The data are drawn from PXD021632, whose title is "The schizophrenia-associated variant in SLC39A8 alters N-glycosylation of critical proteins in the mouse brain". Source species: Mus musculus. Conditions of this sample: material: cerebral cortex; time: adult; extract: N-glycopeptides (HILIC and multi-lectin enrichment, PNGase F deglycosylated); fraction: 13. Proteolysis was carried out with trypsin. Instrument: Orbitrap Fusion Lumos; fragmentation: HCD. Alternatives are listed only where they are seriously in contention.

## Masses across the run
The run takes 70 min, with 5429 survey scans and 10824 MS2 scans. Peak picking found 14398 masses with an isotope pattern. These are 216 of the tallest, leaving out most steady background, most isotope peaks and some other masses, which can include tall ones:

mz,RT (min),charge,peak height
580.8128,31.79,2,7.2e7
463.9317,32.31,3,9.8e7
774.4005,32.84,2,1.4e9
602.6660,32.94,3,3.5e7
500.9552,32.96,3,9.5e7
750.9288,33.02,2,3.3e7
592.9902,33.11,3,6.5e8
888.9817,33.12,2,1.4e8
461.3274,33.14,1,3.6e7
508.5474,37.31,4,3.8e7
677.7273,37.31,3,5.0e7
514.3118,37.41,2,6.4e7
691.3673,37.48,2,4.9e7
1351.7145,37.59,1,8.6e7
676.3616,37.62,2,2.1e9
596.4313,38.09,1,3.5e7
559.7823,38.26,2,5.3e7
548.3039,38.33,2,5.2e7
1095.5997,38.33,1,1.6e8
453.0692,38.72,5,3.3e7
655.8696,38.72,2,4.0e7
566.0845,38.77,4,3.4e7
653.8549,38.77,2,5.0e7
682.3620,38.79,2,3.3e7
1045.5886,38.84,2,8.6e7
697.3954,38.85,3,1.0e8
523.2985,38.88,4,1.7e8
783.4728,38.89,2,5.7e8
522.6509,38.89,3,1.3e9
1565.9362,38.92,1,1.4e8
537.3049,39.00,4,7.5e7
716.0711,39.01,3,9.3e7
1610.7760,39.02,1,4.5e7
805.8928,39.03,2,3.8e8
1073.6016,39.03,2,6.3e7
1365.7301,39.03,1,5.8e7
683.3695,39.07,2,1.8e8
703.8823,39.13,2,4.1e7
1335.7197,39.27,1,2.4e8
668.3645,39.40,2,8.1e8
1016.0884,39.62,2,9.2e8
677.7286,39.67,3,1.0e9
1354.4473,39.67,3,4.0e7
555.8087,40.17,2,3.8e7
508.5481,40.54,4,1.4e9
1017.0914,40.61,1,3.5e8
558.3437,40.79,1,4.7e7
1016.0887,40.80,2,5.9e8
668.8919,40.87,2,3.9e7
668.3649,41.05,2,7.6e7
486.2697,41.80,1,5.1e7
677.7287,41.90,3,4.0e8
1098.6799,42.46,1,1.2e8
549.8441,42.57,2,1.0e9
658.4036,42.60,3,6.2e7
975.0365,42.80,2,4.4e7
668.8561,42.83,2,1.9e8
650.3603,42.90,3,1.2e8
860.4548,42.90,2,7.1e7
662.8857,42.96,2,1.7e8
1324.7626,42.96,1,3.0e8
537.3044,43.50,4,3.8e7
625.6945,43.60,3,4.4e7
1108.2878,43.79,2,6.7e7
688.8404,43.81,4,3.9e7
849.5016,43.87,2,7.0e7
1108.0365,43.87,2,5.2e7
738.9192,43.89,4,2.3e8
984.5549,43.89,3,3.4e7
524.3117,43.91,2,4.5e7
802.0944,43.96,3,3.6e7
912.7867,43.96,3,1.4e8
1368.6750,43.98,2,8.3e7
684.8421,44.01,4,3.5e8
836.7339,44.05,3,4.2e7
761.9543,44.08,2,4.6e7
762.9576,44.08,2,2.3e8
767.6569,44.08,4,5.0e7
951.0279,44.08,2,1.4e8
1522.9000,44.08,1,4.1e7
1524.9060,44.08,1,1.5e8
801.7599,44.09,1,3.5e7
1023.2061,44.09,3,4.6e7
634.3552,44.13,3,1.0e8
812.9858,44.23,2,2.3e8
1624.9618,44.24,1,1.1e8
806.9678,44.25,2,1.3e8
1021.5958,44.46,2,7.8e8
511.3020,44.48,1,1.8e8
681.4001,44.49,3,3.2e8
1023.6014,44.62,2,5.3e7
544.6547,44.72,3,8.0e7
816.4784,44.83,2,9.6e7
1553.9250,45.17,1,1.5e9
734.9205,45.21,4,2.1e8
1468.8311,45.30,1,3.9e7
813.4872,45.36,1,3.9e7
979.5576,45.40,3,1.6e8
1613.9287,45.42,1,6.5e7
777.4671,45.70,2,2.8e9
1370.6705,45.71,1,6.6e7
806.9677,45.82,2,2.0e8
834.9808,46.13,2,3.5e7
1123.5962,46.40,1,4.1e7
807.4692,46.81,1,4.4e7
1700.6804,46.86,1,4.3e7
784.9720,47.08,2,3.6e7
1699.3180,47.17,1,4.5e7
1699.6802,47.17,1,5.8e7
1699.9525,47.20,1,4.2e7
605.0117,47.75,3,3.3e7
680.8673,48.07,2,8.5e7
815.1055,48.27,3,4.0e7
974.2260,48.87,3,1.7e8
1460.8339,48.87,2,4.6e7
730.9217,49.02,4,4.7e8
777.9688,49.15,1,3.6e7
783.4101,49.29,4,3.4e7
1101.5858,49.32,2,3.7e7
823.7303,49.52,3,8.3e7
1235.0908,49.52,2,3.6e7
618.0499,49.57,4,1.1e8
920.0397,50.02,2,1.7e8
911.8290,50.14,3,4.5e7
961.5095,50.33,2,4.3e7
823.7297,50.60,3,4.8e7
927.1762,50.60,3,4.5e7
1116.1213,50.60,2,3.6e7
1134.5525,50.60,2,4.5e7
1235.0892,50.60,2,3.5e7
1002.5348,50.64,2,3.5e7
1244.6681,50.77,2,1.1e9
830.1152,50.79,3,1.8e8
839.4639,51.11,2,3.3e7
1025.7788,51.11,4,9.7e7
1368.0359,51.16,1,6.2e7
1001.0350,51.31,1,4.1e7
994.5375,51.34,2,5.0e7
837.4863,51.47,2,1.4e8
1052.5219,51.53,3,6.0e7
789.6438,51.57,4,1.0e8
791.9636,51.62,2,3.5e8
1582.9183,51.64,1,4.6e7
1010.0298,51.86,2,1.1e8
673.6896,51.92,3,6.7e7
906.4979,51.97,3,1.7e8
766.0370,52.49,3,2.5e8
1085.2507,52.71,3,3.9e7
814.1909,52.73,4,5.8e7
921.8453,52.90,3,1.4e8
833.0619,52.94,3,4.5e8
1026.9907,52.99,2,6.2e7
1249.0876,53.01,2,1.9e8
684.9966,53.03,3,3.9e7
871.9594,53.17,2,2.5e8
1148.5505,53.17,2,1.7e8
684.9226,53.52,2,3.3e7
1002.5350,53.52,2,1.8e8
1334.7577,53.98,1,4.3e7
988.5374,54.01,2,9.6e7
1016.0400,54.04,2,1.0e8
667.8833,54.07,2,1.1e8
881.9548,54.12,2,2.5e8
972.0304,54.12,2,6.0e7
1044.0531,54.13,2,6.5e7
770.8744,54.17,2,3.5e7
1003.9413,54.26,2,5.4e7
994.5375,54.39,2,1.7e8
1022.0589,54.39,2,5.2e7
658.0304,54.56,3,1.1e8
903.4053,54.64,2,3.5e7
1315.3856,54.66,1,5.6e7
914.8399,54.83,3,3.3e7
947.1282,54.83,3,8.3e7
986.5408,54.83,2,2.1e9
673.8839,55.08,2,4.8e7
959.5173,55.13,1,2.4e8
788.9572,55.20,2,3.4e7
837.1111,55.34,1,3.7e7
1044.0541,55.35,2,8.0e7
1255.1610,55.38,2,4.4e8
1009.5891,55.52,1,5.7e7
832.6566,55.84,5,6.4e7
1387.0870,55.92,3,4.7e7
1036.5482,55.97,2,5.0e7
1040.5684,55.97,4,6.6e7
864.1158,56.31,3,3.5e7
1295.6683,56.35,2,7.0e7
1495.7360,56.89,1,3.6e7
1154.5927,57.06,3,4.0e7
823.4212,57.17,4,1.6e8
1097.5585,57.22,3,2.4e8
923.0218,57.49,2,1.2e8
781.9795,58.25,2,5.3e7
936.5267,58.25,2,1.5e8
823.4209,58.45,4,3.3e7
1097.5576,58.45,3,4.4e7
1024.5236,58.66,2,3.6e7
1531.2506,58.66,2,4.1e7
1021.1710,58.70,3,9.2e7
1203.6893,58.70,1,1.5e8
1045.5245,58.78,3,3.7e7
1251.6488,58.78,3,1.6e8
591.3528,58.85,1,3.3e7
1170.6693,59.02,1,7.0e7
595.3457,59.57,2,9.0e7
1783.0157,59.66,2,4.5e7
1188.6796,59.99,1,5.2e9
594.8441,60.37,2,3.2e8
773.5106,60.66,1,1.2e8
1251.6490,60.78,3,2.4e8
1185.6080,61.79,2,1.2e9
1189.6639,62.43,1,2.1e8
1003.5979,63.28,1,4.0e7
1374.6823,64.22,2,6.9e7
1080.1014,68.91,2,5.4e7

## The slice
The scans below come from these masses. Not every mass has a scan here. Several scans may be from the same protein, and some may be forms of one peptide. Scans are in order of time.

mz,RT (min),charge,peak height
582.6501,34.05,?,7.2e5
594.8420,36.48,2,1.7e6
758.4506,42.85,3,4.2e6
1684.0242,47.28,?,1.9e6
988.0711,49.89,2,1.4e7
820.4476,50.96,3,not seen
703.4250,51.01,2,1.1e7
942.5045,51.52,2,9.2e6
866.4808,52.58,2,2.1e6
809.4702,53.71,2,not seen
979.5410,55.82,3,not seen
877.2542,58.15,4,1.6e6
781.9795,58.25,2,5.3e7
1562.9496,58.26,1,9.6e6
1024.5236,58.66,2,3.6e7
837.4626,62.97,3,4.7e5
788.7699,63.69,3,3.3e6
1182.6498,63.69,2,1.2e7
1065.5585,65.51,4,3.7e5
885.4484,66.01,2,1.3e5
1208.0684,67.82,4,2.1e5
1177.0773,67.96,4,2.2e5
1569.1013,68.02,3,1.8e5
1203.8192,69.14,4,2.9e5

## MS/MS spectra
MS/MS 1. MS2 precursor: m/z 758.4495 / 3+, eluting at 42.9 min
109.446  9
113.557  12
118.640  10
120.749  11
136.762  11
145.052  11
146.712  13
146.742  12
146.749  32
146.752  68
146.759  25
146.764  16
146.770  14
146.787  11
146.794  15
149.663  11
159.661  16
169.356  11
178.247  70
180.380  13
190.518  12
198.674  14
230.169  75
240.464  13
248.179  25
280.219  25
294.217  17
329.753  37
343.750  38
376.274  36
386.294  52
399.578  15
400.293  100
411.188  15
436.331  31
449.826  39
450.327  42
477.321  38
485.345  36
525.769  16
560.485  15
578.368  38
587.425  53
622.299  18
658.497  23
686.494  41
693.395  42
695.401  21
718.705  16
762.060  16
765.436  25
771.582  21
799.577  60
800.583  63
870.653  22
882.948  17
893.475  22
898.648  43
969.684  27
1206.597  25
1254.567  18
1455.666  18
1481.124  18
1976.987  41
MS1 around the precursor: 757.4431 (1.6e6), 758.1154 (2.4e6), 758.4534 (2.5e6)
Ion assignments: intact tag = 230.169, b1(2+) = 294.217, b2(2+) = 343.750, y1 = 376.274, b3(2+) = 400.293, int(PPSE) = 411.188, b4(2+) = 449.826, b4(2+) 13C = 450.327, y2 = 477.321, b5(2+) = 485.345, y3 = 578.368, b1 = 587.425, a2 = 658.497, b2 = 686.494, y4 = 693.395, a3 = 771.582, b3 = 799.577, b3 13C = 800.583, a4 = 870.653, y6 = 893.475, b4 = 898.648, b5 = 969.684, y9 = 1206.597
Best hit: (+229.16)-K(+229.16)VLVAPPSEEAN(+0.98)TTK(+229.16) selected as M+1 (strong, 90%)
From: Excitatory amino acid transporter 2 (Slc1a2, P43006)

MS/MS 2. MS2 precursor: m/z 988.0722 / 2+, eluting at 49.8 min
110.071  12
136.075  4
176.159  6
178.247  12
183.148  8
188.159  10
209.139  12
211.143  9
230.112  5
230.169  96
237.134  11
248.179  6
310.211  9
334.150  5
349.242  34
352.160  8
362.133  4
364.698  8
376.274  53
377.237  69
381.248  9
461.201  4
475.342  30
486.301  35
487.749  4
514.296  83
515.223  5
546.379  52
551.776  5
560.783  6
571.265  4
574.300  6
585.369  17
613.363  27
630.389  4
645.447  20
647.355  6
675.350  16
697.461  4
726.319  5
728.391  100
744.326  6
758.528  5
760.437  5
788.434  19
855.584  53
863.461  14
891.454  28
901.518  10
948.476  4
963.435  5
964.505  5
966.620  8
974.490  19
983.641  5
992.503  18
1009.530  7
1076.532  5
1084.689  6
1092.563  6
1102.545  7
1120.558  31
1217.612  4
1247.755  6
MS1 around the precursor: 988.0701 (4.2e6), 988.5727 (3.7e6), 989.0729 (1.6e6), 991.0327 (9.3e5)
Ion assignments: imm. H = 110.071, imm. Y = 136.075, int(PL-CO) = 183.148, int(HV-CO) = 209.139, int(PL) = 211.143, int(TQ) = 230.112, intact tag = 230.169, int(HV) = 237.134, int(PLV) = 310.211, a1 = 349.242, int(HVN(+0.98)) = 352.160, y1 = 376.274, b1 = 377.237, int(PLVA) = 381.248, y2 = 475.342, a2 = 486.301, b6-H2O(2+) = 487.749, b2 = 514.296, int(HVN(+0.98)Y) = 515.223, y3 = 546.379, b7-H2O(2+) = 551.776, b7(2+) = 560.783, a3 = 585.369, b3 = 613.363, y4 = 645.447, b4 = 728.391, y5 = 758.528, y6 = 855.584, a5 = 863.461, b5 = 891.454, a6 = 964.505, y7-NH3 = 966.620, b6-H2O = 974.490, y7 = 983.641, b6 = 992.503, y8 = 1084.689, a7 = 1092.563, b7-H2O = 1102.545, b7 = 1120.558, b8 = 1217.612, y9 = 1247.755
Best hit: (+229.16)-FHVN(+0.98)YTQPLVAVK(+229.16) (very strong, 99%)
From: Sodium/potassium-transporting ATPase subunit beta-2 (Atp1b2, P14231)

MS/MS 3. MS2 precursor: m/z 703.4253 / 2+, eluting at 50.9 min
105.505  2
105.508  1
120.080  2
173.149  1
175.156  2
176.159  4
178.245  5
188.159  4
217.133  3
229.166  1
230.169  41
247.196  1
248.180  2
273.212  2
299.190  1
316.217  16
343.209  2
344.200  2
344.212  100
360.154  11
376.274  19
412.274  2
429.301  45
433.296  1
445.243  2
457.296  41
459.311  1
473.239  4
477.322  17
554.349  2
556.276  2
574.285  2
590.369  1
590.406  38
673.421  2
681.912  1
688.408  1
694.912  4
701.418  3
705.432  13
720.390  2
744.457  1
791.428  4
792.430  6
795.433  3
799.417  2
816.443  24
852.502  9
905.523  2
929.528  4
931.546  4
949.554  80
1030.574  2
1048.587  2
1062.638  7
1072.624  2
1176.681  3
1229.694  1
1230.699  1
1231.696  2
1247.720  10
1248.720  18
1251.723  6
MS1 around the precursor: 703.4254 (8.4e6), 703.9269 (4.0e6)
Ion assignments: imm. F = 120.080, intact tag = 230.169, a1 = 316.217, b1 = 344.212, int(PFN(+0.98)) = 360.154, y1 = 376.274, a2 = 429.301, b2 = 457.296, y2-H2O = 459.311, int(IPFN(+0.98)) = 473.239, y2 = 477.322, b3 = 554.349, int(PFN(+0.98)LT) = 574.285, y3 = 590.406, a4 = 673.421, y4-NH3 = 688.408, precursor-NH3(2+) = 694.912, b4 = 701.418, y4 = 705.432, b5-NH3 = 799.417, b5 = 816.443, y5 = 852.502, b6 = 929.528, y6-H2O = 931.546, y6 = 949.554, b7 = 1030.574, y7 = 1062.638
Best hit: (+229.16)-NIPFN(+0.98)LTK(+229.16) (very strong, 99%)
From: Transmembrane protein 178A (Tmem178a, Q9CZ16)

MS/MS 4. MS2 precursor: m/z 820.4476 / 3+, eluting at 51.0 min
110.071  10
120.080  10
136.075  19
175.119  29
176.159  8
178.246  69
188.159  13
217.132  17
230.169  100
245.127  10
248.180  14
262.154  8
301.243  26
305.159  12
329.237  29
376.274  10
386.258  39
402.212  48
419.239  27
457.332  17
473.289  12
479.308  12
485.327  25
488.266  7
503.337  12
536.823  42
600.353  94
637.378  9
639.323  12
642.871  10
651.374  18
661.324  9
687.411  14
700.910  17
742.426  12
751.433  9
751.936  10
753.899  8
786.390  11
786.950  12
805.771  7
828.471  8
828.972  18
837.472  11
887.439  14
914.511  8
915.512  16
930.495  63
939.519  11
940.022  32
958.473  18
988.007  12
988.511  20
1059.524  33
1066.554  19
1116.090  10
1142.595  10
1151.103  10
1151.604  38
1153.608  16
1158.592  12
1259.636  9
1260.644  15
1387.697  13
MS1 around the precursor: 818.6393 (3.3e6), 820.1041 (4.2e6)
Ion assignments: imm. F = 120.080, imm. Y = 136.075, y1 = 175.119, int(PF-CO) = 217.132, intact tag = 230.169, int(PF) = 245.127, a1 = 301.243, y2-NH3 = 305.159, b1 = 329.237, b2 = 386.258, y3-NH3 = 402.212, y3 = 419.239, a3 = 457.332, int(N(+0.98)K(+229.16)) = 473.289, b5(2+) = 479.308, b3 = 485.327, b6(2+) = 536.823, b4 = 600.353, y5 = 639.323, b8(2+) = 651.374, b9(2+) = 700.910, b10-H2O(2+) = 742.426, b10(2+) = 751.433, b10(2+) 13C = 751.936, y6 = 786.390, b11(2+) = 786.950, b12-H2O(2+) = 828.471, b12(2+) = 837.472, y7 = 887.439, y14(2+) = 930.495, b14(2+) = 939.519, y8 = 958.473, y15(2+) = 988.007, y15(2+) 13C = 988.511, y9 = 1059.524, y10 = 1158.592, y11 = 1259.636, y12 = 1387.697
Best hit: (+229.16)-VGVN(+0.98)K(+229.16)N(+0.98)QTVTATFGYPFR (very strong, 99%)
From: Synaptophysin-like protein 1 (Sypl1, O09117)

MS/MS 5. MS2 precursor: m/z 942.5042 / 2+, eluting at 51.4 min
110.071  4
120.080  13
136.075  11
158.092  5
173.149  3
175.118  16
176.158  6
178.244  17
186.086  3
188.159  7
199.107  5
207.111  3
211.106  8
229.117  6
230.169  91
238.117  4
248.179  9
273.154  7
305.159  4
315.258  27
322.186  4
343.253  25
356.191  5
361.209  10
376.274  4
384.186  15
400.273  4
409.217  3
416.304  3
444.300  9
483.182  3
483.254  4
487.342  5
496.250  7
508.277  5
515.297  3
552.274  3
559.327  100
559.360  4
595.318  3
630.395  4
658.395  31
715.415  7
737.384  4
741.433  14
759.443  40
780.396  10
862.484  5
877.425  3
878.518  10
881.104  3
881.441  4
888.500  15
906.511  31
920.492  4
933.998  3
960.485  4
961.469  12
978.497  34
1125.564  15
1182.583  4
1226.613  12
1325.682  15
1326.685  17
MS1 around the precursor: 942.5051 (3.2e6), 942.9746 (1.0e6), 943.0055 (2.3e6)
Ion assignments: imm. F = 120.080, y1-NH3 = 158.092, y1 = 175.118, int(GQ) = 186.086, int(PT) = 199.107, intact tag = 230.169, y2-NH3 = 305.159, a1 = 315.258, y2 = 322.186, b1 = 343.253, int(PTGQ) = 384.186, y3 = 409.217, a2 = 416.304, b2 = 444.300, int(PTGQV) = 483.254, y4 = 496.250, b3 = 559.327, y5 = 595.318, a4 = 630.395, b4 = 658.395, b5-H2O = 741.433, b5 = 759.443, y7 = 780.396, a6 = 878.518, y8 = 881.441, b6-H2O = 888.500, b6 = 906.511, precursor-NH3(2+) = 933.998, y9-H2O = 960.485, y9-NH3 = 961.469, y9 = 978.497, y10 = 1125.564, y11 = 1226.613, y12 = 1325.682, y12 13C = 1326.685
Best hit: (+229.16)-LTN(+0.98)VTFPTGQVSSFR (very strong, 99%)
From: Teneurin-4 (Tenm4, Q3UHK6)

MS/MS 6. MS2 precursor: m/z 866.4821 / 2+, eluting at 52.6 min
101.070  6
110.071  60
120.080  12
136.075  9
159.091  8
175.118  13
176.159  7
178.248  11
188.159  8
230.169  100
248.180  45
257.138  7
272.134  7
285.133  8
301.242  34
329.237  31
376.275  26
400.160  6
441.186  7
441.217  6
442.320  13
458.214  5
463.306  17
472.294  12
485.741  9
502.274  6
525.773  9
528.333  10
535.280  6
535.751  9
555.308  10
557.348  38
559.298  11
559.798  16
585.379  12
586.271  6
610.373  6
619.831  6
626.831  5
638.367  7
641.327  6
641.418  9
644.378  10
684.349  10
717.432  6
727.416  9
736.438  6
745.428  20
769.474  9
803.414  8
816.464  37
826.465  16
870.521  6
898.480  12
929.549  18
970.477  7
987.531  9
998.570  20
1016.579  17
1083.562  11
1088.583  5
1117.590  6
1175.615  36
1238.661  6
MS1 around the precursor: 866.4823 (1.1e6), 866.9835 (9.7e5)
Ion assignments: imm. Q = 101.070, imm. W = 159.091, y1 = 175.118, intact tag = 230.169, y2-NH3 = 272.134, a1 = 301.242, b1 = 329.237, b2 = 442.320, y3-NH3 = 458.214, b3 = 557.348, y4-NH3 = 586.271, b4 = 644.378, a5 = 717.432, b5-H2O = 727.416, b5 = 745.428, y6 = 803.414, b6 = 816.464, y7-H2O = 898.480, b7 = 929.549, y8 = 987.531, b8-H2O = 998.570, b8 = 1016.579, y9 = 1088.583, y10 = 1175.615
Best hit: (+229.16)-VLN(+0.98)STAISLQWNR (very strong, 99%)
From: Neurofascin (Nfasc, A0A087WPX3)

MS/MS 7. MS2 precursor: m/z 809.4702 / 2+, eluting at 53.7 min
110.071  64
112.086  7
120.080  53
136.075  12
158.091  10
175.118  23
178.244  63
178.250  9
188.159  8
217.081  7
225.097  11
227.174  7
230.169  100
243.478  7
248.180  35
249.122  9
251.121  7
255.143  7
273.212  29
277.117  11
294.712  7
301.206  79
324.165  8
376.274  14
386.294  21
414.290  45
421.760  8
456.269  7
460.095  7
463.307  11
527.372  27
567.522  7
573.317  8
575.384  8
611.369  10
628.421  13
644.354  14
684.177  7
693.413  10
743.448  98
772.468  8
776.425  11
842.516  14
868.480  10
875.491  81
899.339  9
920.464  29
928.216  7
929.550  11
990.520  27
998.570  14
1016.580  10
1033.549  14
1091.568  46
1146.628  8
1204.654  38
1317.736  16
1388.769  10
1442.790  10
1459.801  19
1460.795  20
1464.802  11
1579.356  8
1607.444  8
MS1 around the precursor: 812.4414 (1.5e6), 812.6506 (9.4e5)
Ion assignments: imm. R-NH3 = 112.086, y1-NH3 = 158.091, y1 = 175.118, int(TN(+0.98)) = 217.081, int(LL) = 227.174, intact tag = 230.169, a1 = 273.212, b1 = 301.206, a2 = 386.294, b2 = 414.290, b3 = 527.372, b4 = 628.421, b5 = 743.448, y8 = 776.425, b6 = 842.516, y9 = 875.491, b7 = 929.550, y10 = 990.520, b8-H2O = 998.570, b8 = 1016.580, y11 = 1091.568, y12 = 1204.654, y13 = 1317.736
Best hit: (+229.16)-ALLTN(+0.98)VSSVALGSR (very strong, 99%)
From: Multiple epidermal growth factor-like domains protein 8 (Megf8, P60882)

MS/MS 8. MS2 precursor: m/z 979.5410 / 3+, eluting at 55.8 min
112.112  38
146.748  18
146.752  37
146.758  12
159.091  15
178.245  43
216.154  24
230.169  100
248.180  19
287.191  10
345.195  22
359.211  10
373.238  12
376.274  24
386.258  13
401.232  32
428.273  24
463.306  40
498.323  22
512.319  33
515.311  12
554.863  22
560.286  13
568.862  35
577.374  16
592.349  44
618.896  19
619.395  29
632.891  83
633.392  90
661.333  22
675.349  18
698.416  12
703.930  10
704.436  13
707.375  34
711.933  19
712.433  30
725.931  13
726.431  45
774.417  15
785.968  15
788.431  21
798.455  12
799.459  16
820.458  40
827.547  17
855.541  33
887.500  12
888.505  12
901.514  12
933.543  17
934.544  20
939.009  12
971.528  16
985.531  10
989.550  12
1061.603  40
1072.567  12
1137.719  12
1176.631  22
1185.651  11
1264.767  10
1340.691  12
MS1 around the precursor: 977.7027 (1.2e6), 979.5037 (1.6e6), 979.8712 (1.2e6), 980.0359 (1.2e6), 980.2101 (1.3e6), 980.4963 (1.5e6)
Ion assignments: imm. W = 159.091, intact tag = 230.169, b1 = 287.191, a2 = 373.238, y1 = 376.274, b2 = 401.232, b4(2+) = 428.273, y2 = 463.306, b6(2+) = 512.319, b7(2+) = 568.862, y3 = 592.349, b8(2+) = 632.891, b8(2+) 13C = 633.392, y4 = 707.375, b9(2+) = 725.931, b10(2+) = 799.459, y5 = 820.458, a4 = 827.547, b4 = 855.541, y6 = 933.543, y8 = 1061.603, y9 = 1176.631, b8 = 1264.767
Best hit: (+229.16)-GNPK(+229.16)PALQWFYN(+0.98)GAILN(+0.98)ESK(+229.16) (very strong, 98%)
From: BDNF/NT-3 growth factors receptor (Ntrk2, P15209)

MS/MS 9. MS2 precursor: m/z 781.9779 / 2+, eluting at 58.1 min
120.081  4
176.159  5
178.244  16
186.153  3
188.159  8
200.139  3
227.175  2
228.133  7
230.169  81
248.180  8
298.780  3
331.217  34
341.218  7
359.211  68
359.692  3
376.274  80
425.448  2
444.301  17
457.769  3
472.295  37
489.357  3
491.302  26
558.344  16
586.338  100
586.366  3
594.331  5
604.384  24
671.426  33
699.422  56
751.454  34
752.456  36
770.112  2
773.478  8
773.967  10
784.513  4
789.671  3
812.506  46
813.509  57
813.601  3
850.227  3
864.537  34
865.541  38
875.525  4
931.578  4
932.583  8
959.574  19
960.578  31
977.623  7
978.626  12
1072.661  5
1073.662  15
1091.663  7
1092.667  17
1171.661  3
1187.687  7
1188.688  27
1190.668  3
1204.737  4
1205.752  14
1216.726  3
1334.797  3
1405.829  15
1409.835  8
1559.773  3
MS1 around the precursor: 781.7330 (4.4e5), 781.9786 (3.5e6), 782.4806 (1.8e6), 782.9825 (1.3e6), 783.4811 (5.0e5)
Ion assignments: imm. F = 120.081, int(LN-CO) = 200.139, int(IL) = 227.175, int(LN) = 228.133, intact tag = 230.169, a1 = 331.217, int(LNI) = 341.218, b1 = 359.211, y1 = 376.274, a2 = 444.301, b2 = 472.295, y2 = 491.302, a3 = 558.344, b3 = 586.338, y3-H2O = 586.366, y3 = 604.384, a4 = 671.426, b4 = 699.422, y4 = 751.454, a5 = 784.513, b5 = 812.506, y5 = 864.537, a6 = 931.578, b6 = 959.574, y6 = 977.623, b7 = 1072.661, y7 = 1091.663, b8 = 1187.687, y8 = 1204.737
Best hit: (+229.16)-ELNILFLN(+0.98)K(+229.16) (very strong, 99%)
From: Cell adhesion molecule 2 (Cadm2, Q8BLQ9)

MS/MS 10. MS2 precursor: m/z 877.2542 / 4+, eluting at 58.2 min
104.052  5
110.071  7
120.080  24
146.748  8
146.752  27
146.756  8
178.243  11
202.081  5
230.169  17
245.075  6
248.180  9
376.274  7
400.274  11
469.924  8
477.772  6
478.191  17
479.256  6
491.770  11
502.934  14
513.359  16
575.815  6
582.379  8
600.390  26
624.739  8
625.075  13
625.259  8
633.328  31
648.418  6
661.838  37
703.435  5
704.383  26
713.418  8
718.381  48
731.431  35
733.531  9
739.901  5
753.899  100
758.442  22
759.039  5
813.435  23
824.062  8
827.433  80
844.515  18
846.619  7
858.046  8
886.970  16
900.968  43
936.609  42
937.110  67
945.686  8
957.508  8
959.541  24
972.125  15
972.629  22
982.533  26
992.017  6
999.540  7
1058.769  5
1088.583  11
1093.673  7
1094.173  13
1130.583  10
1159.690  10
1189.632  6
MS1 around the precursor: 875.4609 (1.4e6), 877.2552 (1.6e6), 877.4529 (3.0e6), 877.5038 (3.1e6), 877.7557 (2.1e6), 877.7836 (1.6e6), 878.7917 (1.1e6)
Ion assignments: imm. M = 104.052, intact tag = 230.169, y1 = 376.274, b2 = 400.274, b3 = 513.359, b4-H2O = 582.379, b4 = 600.390, y10(3+) = 624.739, y10(3+) 13C = 625.075, y11(3+) = 648.418, a5 = 703.435, b5-H2O = 713.418, b5 = 731.431, y2 = 733.531, y7(2+) = 759.039, b6 = 844.515, y3 = 846.619, y10(2+) = 936.609, y10(2+) 13C = 937.110, y4 = 945.686, b7 = 959.541, y11(2+) = 972.125, y11(2+) 13C = 972.629, y5 = 1058.769, b8 = 1088.583, y13(2+) = 1093.673, y13(2+) 13C = 1094.173, b9 = 1189.632
Best hit: (+229.16)-AVISMLN(+0.98)ETMNEAPEETK(+229.16)IVIK(+229.16)K(+229.16) (strong, 90%)
From: Excitatory amino acid transporter 2 (Slc1a2, P43006)

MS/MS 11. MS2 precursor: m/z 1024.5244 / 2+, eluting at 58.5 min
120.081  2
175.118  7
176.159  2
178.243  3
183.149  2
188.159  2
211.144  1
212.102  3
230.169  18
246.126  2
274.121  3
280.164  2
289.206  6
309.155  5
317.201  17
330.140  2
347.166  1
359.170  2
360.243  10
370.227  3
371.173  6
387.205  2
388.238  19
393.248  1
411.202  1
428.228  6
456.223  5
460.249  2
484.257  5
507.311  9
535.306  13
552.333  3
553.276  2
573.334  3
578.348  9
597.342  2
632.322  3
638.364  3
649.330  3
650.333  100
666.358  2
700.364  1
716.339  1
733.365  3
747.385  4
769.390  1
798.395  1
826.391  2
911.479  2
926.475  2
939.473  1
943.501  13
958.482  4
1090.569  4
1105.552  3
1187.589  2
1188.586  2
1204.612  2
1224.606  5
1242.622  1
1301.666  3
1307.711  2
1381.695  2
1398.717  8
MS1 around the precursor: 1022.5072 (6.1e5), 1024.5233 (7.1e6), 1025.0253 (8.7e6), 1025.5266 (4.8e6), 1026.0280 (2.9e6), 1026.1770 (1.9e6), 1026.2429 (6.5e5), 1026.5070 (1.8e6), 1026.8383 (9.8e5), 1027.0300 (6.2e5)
Ion assignments: imm. F = 120.081, y1 = 175.118, int(PI-CO) = 183.149, int(PI) = 211.144, int(PN) = 212.102, intact tag = 230.169, int(IC(+57.02)-CO) = 246.126, int(IC(+57.02)) = 274.121, a1 = 289.206, int(PPN) = 309.155, b1 = 317.201, y3-NH3 = 330.140, y3 = 347.166, int(PNF) = 359.170, a2 = 360.243, b2-H2O = 370.227, int(PIC(+57.02)) = 371.173, int(IC(+57.02)L) = 387.205, b2 = 388.238, int(PPNF) = 456.223, y4 = 460.249, int(PIC(+57.02)L) = 484.257, a3 = 507.311, b3 = 535.306, int(PPNFP) = 553.276, y5 = 573.334, int(PIC(+57.02)LL) = 597.342, b4-H2O = 632.322, b4 = 650.333, int(PPNFPI) = 666.358, y6-NH3 = 716.339, y6 = 733.365, b5 = 747.385, y8-NH3 = 926.475, y8 = 943.501, b7 = 958.482, y9 = 1090.569, b8 = 1105.552, y10-NH3 = 1187.589, y10-NH3 13C = 1188.586, y10 = 1204.612, y11 = 1301.666, y12-NH3 = 1381.695, y12 = 1398.717
Best hit: (+229.16)-SAFDPPNFPIC(+57.02)LLGN(+0.98)R (strong, 95%)
From: Solute carrier family 12 member 5 (Slc12a5, Q91V14)

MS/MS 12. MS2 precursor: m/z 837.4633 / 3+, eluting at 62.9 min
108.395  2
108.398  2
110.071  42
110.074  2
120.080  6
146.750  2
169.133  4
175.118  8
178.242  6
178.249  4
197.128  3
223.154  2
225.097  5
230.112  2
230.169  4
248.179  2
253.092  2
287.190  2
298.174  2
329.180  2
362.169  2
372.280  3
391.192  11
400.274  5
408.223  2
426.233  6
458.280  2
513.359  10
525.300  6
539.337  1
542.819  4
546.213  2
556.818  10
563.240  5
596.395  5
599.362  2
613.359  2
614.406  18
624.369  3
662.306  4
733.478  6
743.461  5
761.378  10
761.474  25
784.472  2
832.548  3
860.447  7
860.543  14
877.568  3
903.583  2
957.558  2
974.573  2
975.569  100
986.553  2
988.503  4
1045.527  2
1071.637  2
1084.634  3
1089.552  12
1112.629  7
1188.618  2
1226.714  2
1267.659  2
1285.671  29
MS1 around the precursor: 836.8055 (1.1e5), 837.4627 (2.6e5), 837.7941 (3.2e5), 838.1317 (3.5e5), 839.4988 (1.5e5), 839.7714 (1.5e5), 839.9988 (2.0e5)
Ion assignments: imm. H = 110.071, imm. F = 120.080, int(PV-CO) = 169.133, y1 = 175.118, int(PV) = 197.128, int(DH-CO) = 225.097, int(TQ) = 230.112, intact tag = 230.169, int(DH) = 253.092, b1 = 287.190, int(PVT) = 298.174, int(VTQ) = 329.180, int(FVD) = 362.169, a2 = 372.280, y3 = 391.192, b2 = 400.274, int(PVTQ) = 426.233, b3 = 513.359, int(PVTQV) = 525.300, y5-NH3 = 546.213, b8(2+) = 556.818, y5 = 563.240, b4-H2O = 596.395, b9(2+) = 613.359, b4 = 614.406, int(PVTQVV) = 624.369, y6 = 662.306, a5 = 733.478, b5-H2O = 743.461, y7 = 761.378, b5 = 761.474, a6 = 832.548, y8 = 860.447, b6 = 860.543, b7-H2O = 957.558, b16(2+) = 974.573, b7 = 975.569, y9 = 988.503, a8 = 1084.634, y10 = 1089.552, b8 = 1112.629, y11 = 1188.618, y12-H2O = 1267.659, y12 = 1285.671
Best hit: (+229.16)-GLLTFVDHLPVTQVVVGDTN(+0.98)R (very strong, 98%)
From: Contactin-associated protein 1 (Cntnap1, O54991)

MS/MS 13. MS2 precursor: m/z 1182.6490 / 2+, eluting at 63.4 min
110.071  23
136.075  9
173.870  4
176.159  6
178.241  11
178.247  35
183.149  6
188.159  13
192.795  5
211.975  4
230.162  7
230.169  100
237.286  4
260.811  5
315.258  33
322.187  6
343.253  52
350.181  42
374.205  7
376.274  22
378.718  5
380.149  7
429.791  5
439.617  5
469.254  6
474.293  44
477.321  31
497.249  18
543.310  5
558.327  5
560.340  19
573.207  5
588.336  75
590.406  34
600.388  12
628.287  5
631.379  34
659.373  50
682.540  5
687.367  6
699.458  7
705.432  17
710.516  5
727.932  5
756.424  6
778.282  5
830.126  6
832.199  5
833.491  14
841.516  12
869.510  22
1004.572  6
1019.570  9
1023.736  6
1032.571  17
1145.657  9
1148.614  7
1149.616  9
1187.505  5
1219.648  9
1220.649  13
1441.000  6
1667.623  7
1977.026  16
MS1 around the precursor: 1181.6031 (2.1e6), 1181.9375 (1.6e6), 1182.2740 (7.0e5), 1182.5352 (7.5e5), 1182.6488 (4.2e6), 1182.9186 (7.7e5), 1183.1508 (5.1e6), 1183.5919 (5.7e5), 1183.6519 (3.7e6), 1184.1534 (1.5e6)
Ion assignments: imm. Y = 136.075, intact tag = 230.169, a1 = 315.258, b1 = 343.253, int(PLY) = 374.205, y1 = 376.274, b2 = 474.293, y2 = 477.321, int(PLYLA) = 558.327, a3 = 560.340, b3 = 588.336, y3 = 590.406, a4 = 631.379, b4 = 659.373, int(PLYLAE) = 687.367, y4 = 705.432, b5 = 756.424, y5 = 833.491, a6 = 841.516, b6 = 869.510, a7 = 1004.572, y6 = 1019.570, b7 = 1032.571, b8 = 1145.657, y7 = 1148.614, y7 13C = 1149.616, y8 = 1219.648
Best hit: (+229.16)-LMNAPLYLAEWQN(+0.98)ITK(+229.16) (very strong, 98%)
From: Amino acid transporter heavy chain SLC3A2 (Slc3a2, P10852)

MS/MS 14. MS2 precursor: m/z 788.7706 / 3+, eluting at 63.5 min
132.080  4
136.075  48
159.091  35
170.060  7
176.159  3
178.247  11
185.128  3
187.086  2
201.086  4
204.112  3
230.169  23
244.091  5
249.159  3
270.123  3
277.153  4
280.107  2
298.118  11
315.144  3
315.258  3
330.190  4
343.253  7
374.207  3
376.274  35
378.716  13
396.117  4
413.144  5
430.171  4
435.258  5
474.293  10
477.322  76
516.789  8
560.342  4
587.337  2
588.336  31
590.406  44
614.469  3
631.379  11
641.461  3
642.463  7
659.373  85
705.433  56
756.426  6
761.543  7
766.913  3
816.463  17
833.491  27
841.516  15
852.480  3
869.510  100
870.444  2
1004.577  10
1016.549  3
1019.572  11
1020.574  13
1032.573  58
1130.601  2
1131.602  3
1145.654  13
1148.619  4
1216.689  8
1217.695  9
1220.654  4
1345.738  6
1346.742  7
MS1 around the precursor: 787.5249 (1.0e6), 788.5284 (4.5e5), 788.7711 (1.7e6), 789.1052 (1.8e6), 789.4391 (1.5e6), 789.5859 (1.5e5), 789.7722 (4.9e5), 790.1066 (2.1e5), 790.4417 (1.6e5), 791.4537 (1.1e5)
The same neutral mass as scan 13, in a different charge state and at about the same time. Shared peaks include that scan's b8, y1, y2, y3, y4, y5, y6 and y7.
Ion assignments: imm. Y = 136.075, imm. W = 159.091, int(LA) = 185.128, int(AE) = 201.086, intact tag = 230.169, int(QN(+0.98)) = 244.091, int(LY-CO) = 249.159, int(LY) = 277.153, int(WQ) = 315.144, a1 = 315.258, b1 = 343.253, int(PLY) = 374.207, y1 = 376.274, int(WQN(+0.98)) = 430.171, b2 = 474.293, y2 = 477.322, a3 = 560.342, b3 = 588.336, y3 = 590.406, a4 = 631.379, b4 = 659.373, y4 = 705.433, b5 = 756.426, y5-NH3 = 816.463, y5 = 833.491, a6 = 841.516, b6-NH3 = 852.480, b6 = 869.510, a7 = 1004.577, y6 = 1019.572, y6 13C = 1020.574, b7 = 1032.573, y7-H2O = 1130.601, y7-H2O 13C = 1131.602, b8 = 1145.654, y7 = 1148.619, b9 = 1216.689, b9 13C = 1217.695, b10 = 1345.738, b10 13C = 1346.742
Best hit: (+229.16)-LMNAPLYLAEWQN(+0.98)ITK(+229.16) (very strong, 99%)
From: Amino acid transporter heavy chain SLC3A2 (Slc3a2, P10852)

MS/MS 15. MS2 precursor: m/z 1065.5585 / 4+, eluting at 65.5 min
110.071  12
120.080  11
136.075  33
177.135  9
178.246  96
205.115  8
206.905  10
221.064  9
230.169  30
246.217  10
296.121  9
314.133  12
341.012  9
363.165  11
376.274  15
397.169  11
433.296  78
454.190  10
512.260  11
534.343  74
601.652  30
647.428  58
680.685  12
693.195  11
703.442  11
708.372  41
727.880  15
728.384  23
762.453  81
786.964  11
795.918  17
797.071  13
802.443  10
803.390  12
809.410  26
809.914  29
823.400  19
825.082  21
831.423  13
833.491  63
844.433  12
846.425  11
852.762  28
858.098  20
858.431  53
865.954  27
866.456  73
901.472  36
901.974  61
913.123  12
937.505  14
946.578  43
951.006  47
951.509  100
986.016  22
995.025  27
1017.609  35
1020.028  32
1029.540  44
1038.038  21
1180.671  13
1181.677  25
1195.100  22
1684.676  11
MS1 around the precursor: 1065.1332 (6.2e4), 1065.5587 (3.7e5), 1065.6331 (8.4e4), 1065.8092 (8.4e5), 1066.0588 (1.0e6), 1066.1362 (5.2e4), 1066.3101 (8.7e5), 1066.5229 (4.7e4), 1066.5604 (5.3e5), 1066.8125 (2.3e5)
Ion assignments: imm. H = 110.071, imm. Y = 136.075, intact tag = 230.169, int(PTN(+0.98)-H2O) = 296.121, int(PTN(+0.98)) = 314.133, int(QYA) = 363.165, y1 = 376.274, y2 = 433.296, y3 = 534.343, y4 = 647.428, b4 = 708.372, b10(2+) = 727.880, b10(2+) 13C = 728.384, y5 = 762.453, b11(2+) = 809.410, b11(2+) 13C = 809.914, b5 = 823.400, y6 = 833.491, b12(2+) = 865.954, b13(2+) = 901.472, b13(2+) 13C = 901.974, y7 = 946.578, b14(2+) = 951.006, b14(2+) 13C = 951.509, b15-NH3(2+) = 986.016, y8 = 1017.609, b16(2+) = 1038.038, y9 = 1180.671
Best hit: (+229.16)-SYLDDRPLQHYIAVSSPTN(+0.98)TTYVVQYALAN(+0.98)LTGK(+229.16) (weak, 50%) / (+229.16)-SYLDDRPLQHYIAVSSPTNTTYVVQYALAN(+0.98)LTGK(+229.16) selected as M+1 (very weak, 25%) / (+229.16)-SYLDDRPLQHYIAVSSPTNTTYVVQ(+0.98)YALAN(+0.98)LTGK(+229.16) (very weak, 15%)
From: Nicastrin (Ncstn, P57716)

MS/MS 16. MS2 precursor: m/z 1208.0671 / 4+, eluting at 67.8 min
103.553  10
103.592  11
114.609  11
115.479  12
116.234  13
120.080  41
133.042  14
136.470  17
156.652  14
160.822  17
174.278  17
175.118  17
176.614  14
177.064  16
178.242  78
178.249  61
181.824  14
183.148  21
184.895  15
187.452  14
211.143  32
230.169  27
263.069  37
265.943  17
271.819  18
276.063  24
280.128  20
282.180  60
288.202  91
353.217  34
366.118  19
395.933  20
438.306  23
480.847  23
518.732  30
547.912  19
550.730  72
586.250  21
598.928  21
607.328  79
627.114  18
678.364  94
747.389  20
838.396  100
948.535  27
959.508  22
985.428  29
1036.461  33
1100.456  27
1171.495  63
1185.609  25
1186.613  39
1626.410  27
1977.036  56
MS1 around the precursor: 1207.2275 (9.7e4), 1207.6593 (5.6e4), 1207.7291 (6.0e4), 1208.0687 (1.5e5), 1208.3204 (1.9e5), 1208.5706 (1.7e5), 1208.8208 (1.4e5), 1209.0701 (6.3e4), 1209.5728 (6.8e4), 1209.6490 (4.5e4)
Ion assignments: imm. F = 120.080, imm. C(cam) = 133.042, y1 = 175.118, intact tag = 230.169, int(PLA) = 282.180, y2 = 288.202, int(PLAA) = 353.217, b3 = 607.328, b4 = 678.364, b5 = 838.396, y8 = 959.508, b6 = 985.428, b7-CH4SO = 1036.461, b7 = 1100.456, b8 = 1171.495, y10 = 1185.609
Best hit: (+229.16)-VYDAC(+57.02)M(+15.99)DAFDC(+57.02)LPLAALMN(+0.98)QQFLC(+57.02)VHGGLSPEINTLDDIR (very weak, 35%) / (+229.16)-VYDAC(+57.02)M(+15.99)DAFDC(+57.02)LPLAALMNQQFLC(+57.02)VHGGLSPEINTLDDIR selected as M+1 (very weak, 30%) / (+229.16)-VYDAC(+57.02)M(+15.99)DAFDC(+57.02)LPLAALMNQ(+0.98)QFLC(+57.02)VHGGLSPEINTLDDIR (very weak, 10%) / (+229.16)-VYDAC(+57.02)M(+15.99)DAFDC(+57.02)LPLAALMNQQ(+0.98)FLC(+57.02)VHGGLSPEINTLDDIR (very weak, 10%)
From: Protein phosphatase 3 catalytic subunit alpha (Ppp3ca, P63328)

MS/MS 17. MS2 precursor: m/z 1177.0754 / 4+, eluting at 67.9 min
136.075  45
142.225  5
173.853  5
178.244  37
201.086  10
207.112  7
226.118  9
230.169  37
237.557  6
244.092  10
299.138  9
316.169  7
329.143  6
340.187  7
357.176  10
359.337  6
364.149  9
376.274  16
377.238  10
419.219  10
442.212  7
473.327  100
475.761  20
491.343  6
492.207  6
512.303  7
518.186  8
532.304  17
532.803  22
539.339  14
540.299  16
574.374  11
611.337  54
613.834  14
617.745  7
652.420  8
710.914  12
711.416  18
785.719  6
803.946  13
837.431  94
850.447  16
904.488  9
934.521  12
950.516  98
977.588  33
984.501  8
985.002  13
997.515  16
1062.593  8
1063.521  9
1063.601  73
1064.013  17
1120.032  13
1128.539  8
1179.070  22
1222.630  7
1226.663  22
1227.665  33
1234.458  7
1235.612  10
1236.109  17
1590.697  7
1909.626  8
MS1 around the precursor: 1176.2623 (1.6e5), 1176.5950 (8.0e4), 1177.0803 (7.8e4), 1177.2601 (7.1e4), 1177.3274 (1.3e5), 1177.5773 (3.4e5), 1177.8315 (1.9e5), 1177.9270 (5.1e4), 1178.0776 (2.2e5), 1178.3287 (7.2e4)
Ion assignments: imm. Y = 136.075, int(AE) = 201.086, intact tag = 230.169, int(NE) = 244.092, int(AEQ) = 329.143, int(PEL) = 340.187, int(NEI) = 357.176, int(YAE) = 364.149, y1 = 376.274, b1 = 377.238, y2 = 473.327, int(YAEQ) = 492.207, a2 = 512.303, b2 = 540.299, y3 = 574.374, b3 = 611.337, y8(2+) = 710.914, y8(2+) 13C = 711.416, y10(2+) = 803.946, b5 = 837.431, y6 = 934.521, b6 = 950.516, b7 = 1063.601, y14(2+) = 1064.013, b8 = 1226.663, b8 13C = 1227.665
Best hit: (+229.16)-FYAPELLYYAEQYNEILTQC(+57.02)C(+57.02)AEADK(+229.16)ESC(+57.02)LTPK(+229.16) (strong, 90%) / (+229.16)-FYAPELLYYAEQYNEILTQC(+57.02)C(+57.02)AEADEK(+229.16)SC(+57.02)LTPK(+229.16) (very weak, 5%)
From: Albumin (Alb, P07724)

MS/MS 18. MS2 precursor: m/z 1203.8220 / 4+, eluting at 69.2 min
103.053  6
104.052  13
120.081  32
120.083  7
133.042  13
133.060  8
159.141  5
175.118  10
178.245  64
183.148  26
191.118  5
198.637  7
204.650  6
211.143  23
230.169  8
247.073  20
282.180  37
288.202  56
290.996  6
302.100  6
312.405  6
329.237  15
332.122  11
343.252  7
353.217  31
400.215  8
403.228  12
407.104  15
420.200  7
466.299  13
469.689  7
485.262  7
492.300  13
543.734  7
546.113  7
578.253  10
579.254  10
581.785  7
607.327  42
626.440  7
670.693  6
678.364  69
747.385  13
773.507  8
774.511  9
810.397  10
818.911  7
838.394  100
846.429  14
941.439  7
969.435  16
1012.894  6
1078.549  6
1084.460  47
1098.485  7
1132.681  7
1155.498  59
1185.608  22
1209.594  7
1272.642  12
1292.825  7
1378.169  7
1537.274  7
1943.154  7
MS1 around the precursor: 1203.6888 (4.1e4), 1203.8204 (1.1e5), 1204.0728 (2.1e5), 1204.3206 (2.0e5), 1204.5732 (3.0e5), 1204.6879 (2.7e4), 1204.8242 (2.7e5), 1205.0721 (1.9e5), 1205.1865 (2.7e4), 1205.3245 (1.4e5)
Ion assignments: imm. M = 104.052, imm. F = 120.081, imm. C(cam) = 133.042, y1 = 175.118, int(LP-CO) = 183.148, int(LP) = 211.143, intact tag = 230.169, int(MD) = 247.073, int(PLA) = 282.180, y2 = 288.202, b1 = 329.237, int(PLAA) = 353.217, y3 = 403.228, int(C(+57.02)MD) = 407.104, int(PLAAL) = 466.299, b2 = 492.300, b3 = 607.327, b4 = 678.364, y15-NH3(2+) = 810.397, y15(2+) = 818.911, b5 = 838.394, y7 = 846.429, a6 = 941.439, b6 = 969.435, y19(2+) = 1078.549, b7 = 1084.460, b8 = 1155.498, y10 = 1185.608, y11 = 1272.642
Best hit: (+229.16)-VYDAC(+57.02)MDAFDC(+57.02)LPLAALMNQQFLC(+57.02)VHGGLSPEINTLDDIR (strong, 90%)
From: Protein phosphatase 3 catalytic subunit alpha (Ppp3ca, P63328)

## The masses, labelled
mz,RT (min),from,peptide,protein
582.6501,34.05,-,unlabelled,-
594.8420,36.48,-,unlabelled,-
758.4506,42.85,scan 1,(+229.16)-K(+229.16)VLVAPPSEEAN(+0.98)TTK(+229.16) selected as M+1,Slc1a2
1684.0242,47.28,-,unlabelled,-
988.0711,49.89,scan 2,(+229.16)-FHVN(+0.98)YTQPLVAVK(+229.16),Atp1b2
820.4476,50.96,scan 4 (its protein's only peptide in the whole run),(+229.16)-VGVN(+0.98)K(+229.16)N(+0.98)QTVTATFGYPFR,Sypl1 (rests on one peptide)
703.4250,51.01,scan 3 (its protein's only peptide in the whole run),(+229.16)-NIPFN(+0.98)LTK(+229.16),Tmem178a (rests on one peptide)
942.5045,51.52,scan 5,(+229.16)-LTN(+0.98)VTFPTGQVSSFR,Tenm4
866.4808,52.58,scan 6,(+229.16)-VLN(+0.98)STAISLQWNR,Nfasc
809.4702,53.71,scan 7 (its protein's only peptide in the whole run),(+229.16)-ALLTN(+0.98)VSSVALGSR,Megf8 (rests on one peptide)
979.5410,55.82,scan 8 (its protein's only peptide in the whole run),(+229.16)-GNPK(+229.16)PALQWFYN(+0.98)GAILN(+0.98)ESK(+229.16),Ntrk2 (rests on one peptide)
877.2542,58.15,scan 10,(+229.16)-AVISMLN(+0.98)ETMNEAPEETK(+229.16)IVIK(+229.16)K(+229.16),Slc1a2
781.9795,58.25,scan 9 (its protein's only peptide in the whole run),(+229.16)-ELNILFLN(+0.98)K(+229.16),Cadm2 (rests on one peptide)
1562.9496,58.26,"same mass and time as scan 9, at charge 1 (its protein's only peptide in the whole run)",(+229.16)-ELNILFLN(+0.98)K(+229.16),Cadm2 (rests on one peptide)
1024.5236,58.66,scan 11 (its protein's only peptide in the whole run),(+229.16)-SAFDPPNFPIC(+57.02)LLGN(+0.98)R,Slc12a5 (rests on one peptide)
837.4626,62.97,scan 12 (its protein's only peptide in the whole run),(+229.16)-GLLTFVDHLPVTQVVVGDTN(+0.98)R,Cntnap1 (rests on one peptide)
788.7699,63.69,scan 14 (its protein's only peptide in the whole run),(+229.16)-LMNAPLYLAEWQN(+0.98)ITK(+229.16),Slc3a2 (rests on one peptide)
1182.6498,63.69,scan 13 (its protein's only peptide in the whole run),(+229.16)-LMNAPLYLAEWQN(+0.98)ITK(+229.16),Slc3a2 (rests on one peptide)
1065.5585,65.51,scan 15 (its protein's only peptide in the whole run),(+229.16)-SYLDDRPLQHYIAVSSPTN(+0.98)TTYVVQYALAN(+0.98)LTGK(+229.16) (modification uncertain),Ncstn (rests on one peptide)
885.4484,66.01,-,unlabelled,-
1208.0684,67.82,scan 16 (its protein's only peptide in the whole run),(+229.16)-VYDAC(+57.02)M(+15.99)DAFDC(+57.02)LPLAALMN(+0.98)QQFLC(+57.02)VHGGLSPEINTLDDIR (uncertain),Ppp3ca (rests on one peptide)
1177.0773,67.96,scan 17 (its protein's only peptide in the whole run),(+229.16)-FYAPELLYYAEQYNEILTQC(+57.02)C(+57.02)AEADK(+229.16)ESC(+57.02)LTPK(+229.16),Alb (rests on one peptide)
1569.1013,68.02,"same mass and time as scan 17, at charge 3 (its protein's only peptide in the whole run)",(+229.16)-FYAPELLYYAEQYNEILTQC(+57.02)C(+57.02)AEADK(+229.16)ESC(+57.02)LTPK(+229.16),Alb (rests on one peptide)
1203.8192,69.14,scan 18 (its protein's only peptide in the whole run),(+229.16)-VYDAC(+57.02)MDAFDC(+57.02)LPLAALMNQQFLC(+57.02)VHGGLSPEINTLDDIR,Ppp3ca (rests on one peptide)

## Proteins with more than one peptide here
- Scans 1 and 10: 2 peptides of Excitatory amino acid transporter 2 (Slc1a2, P43006). These scans cover residues 194-231 of its 572 residues.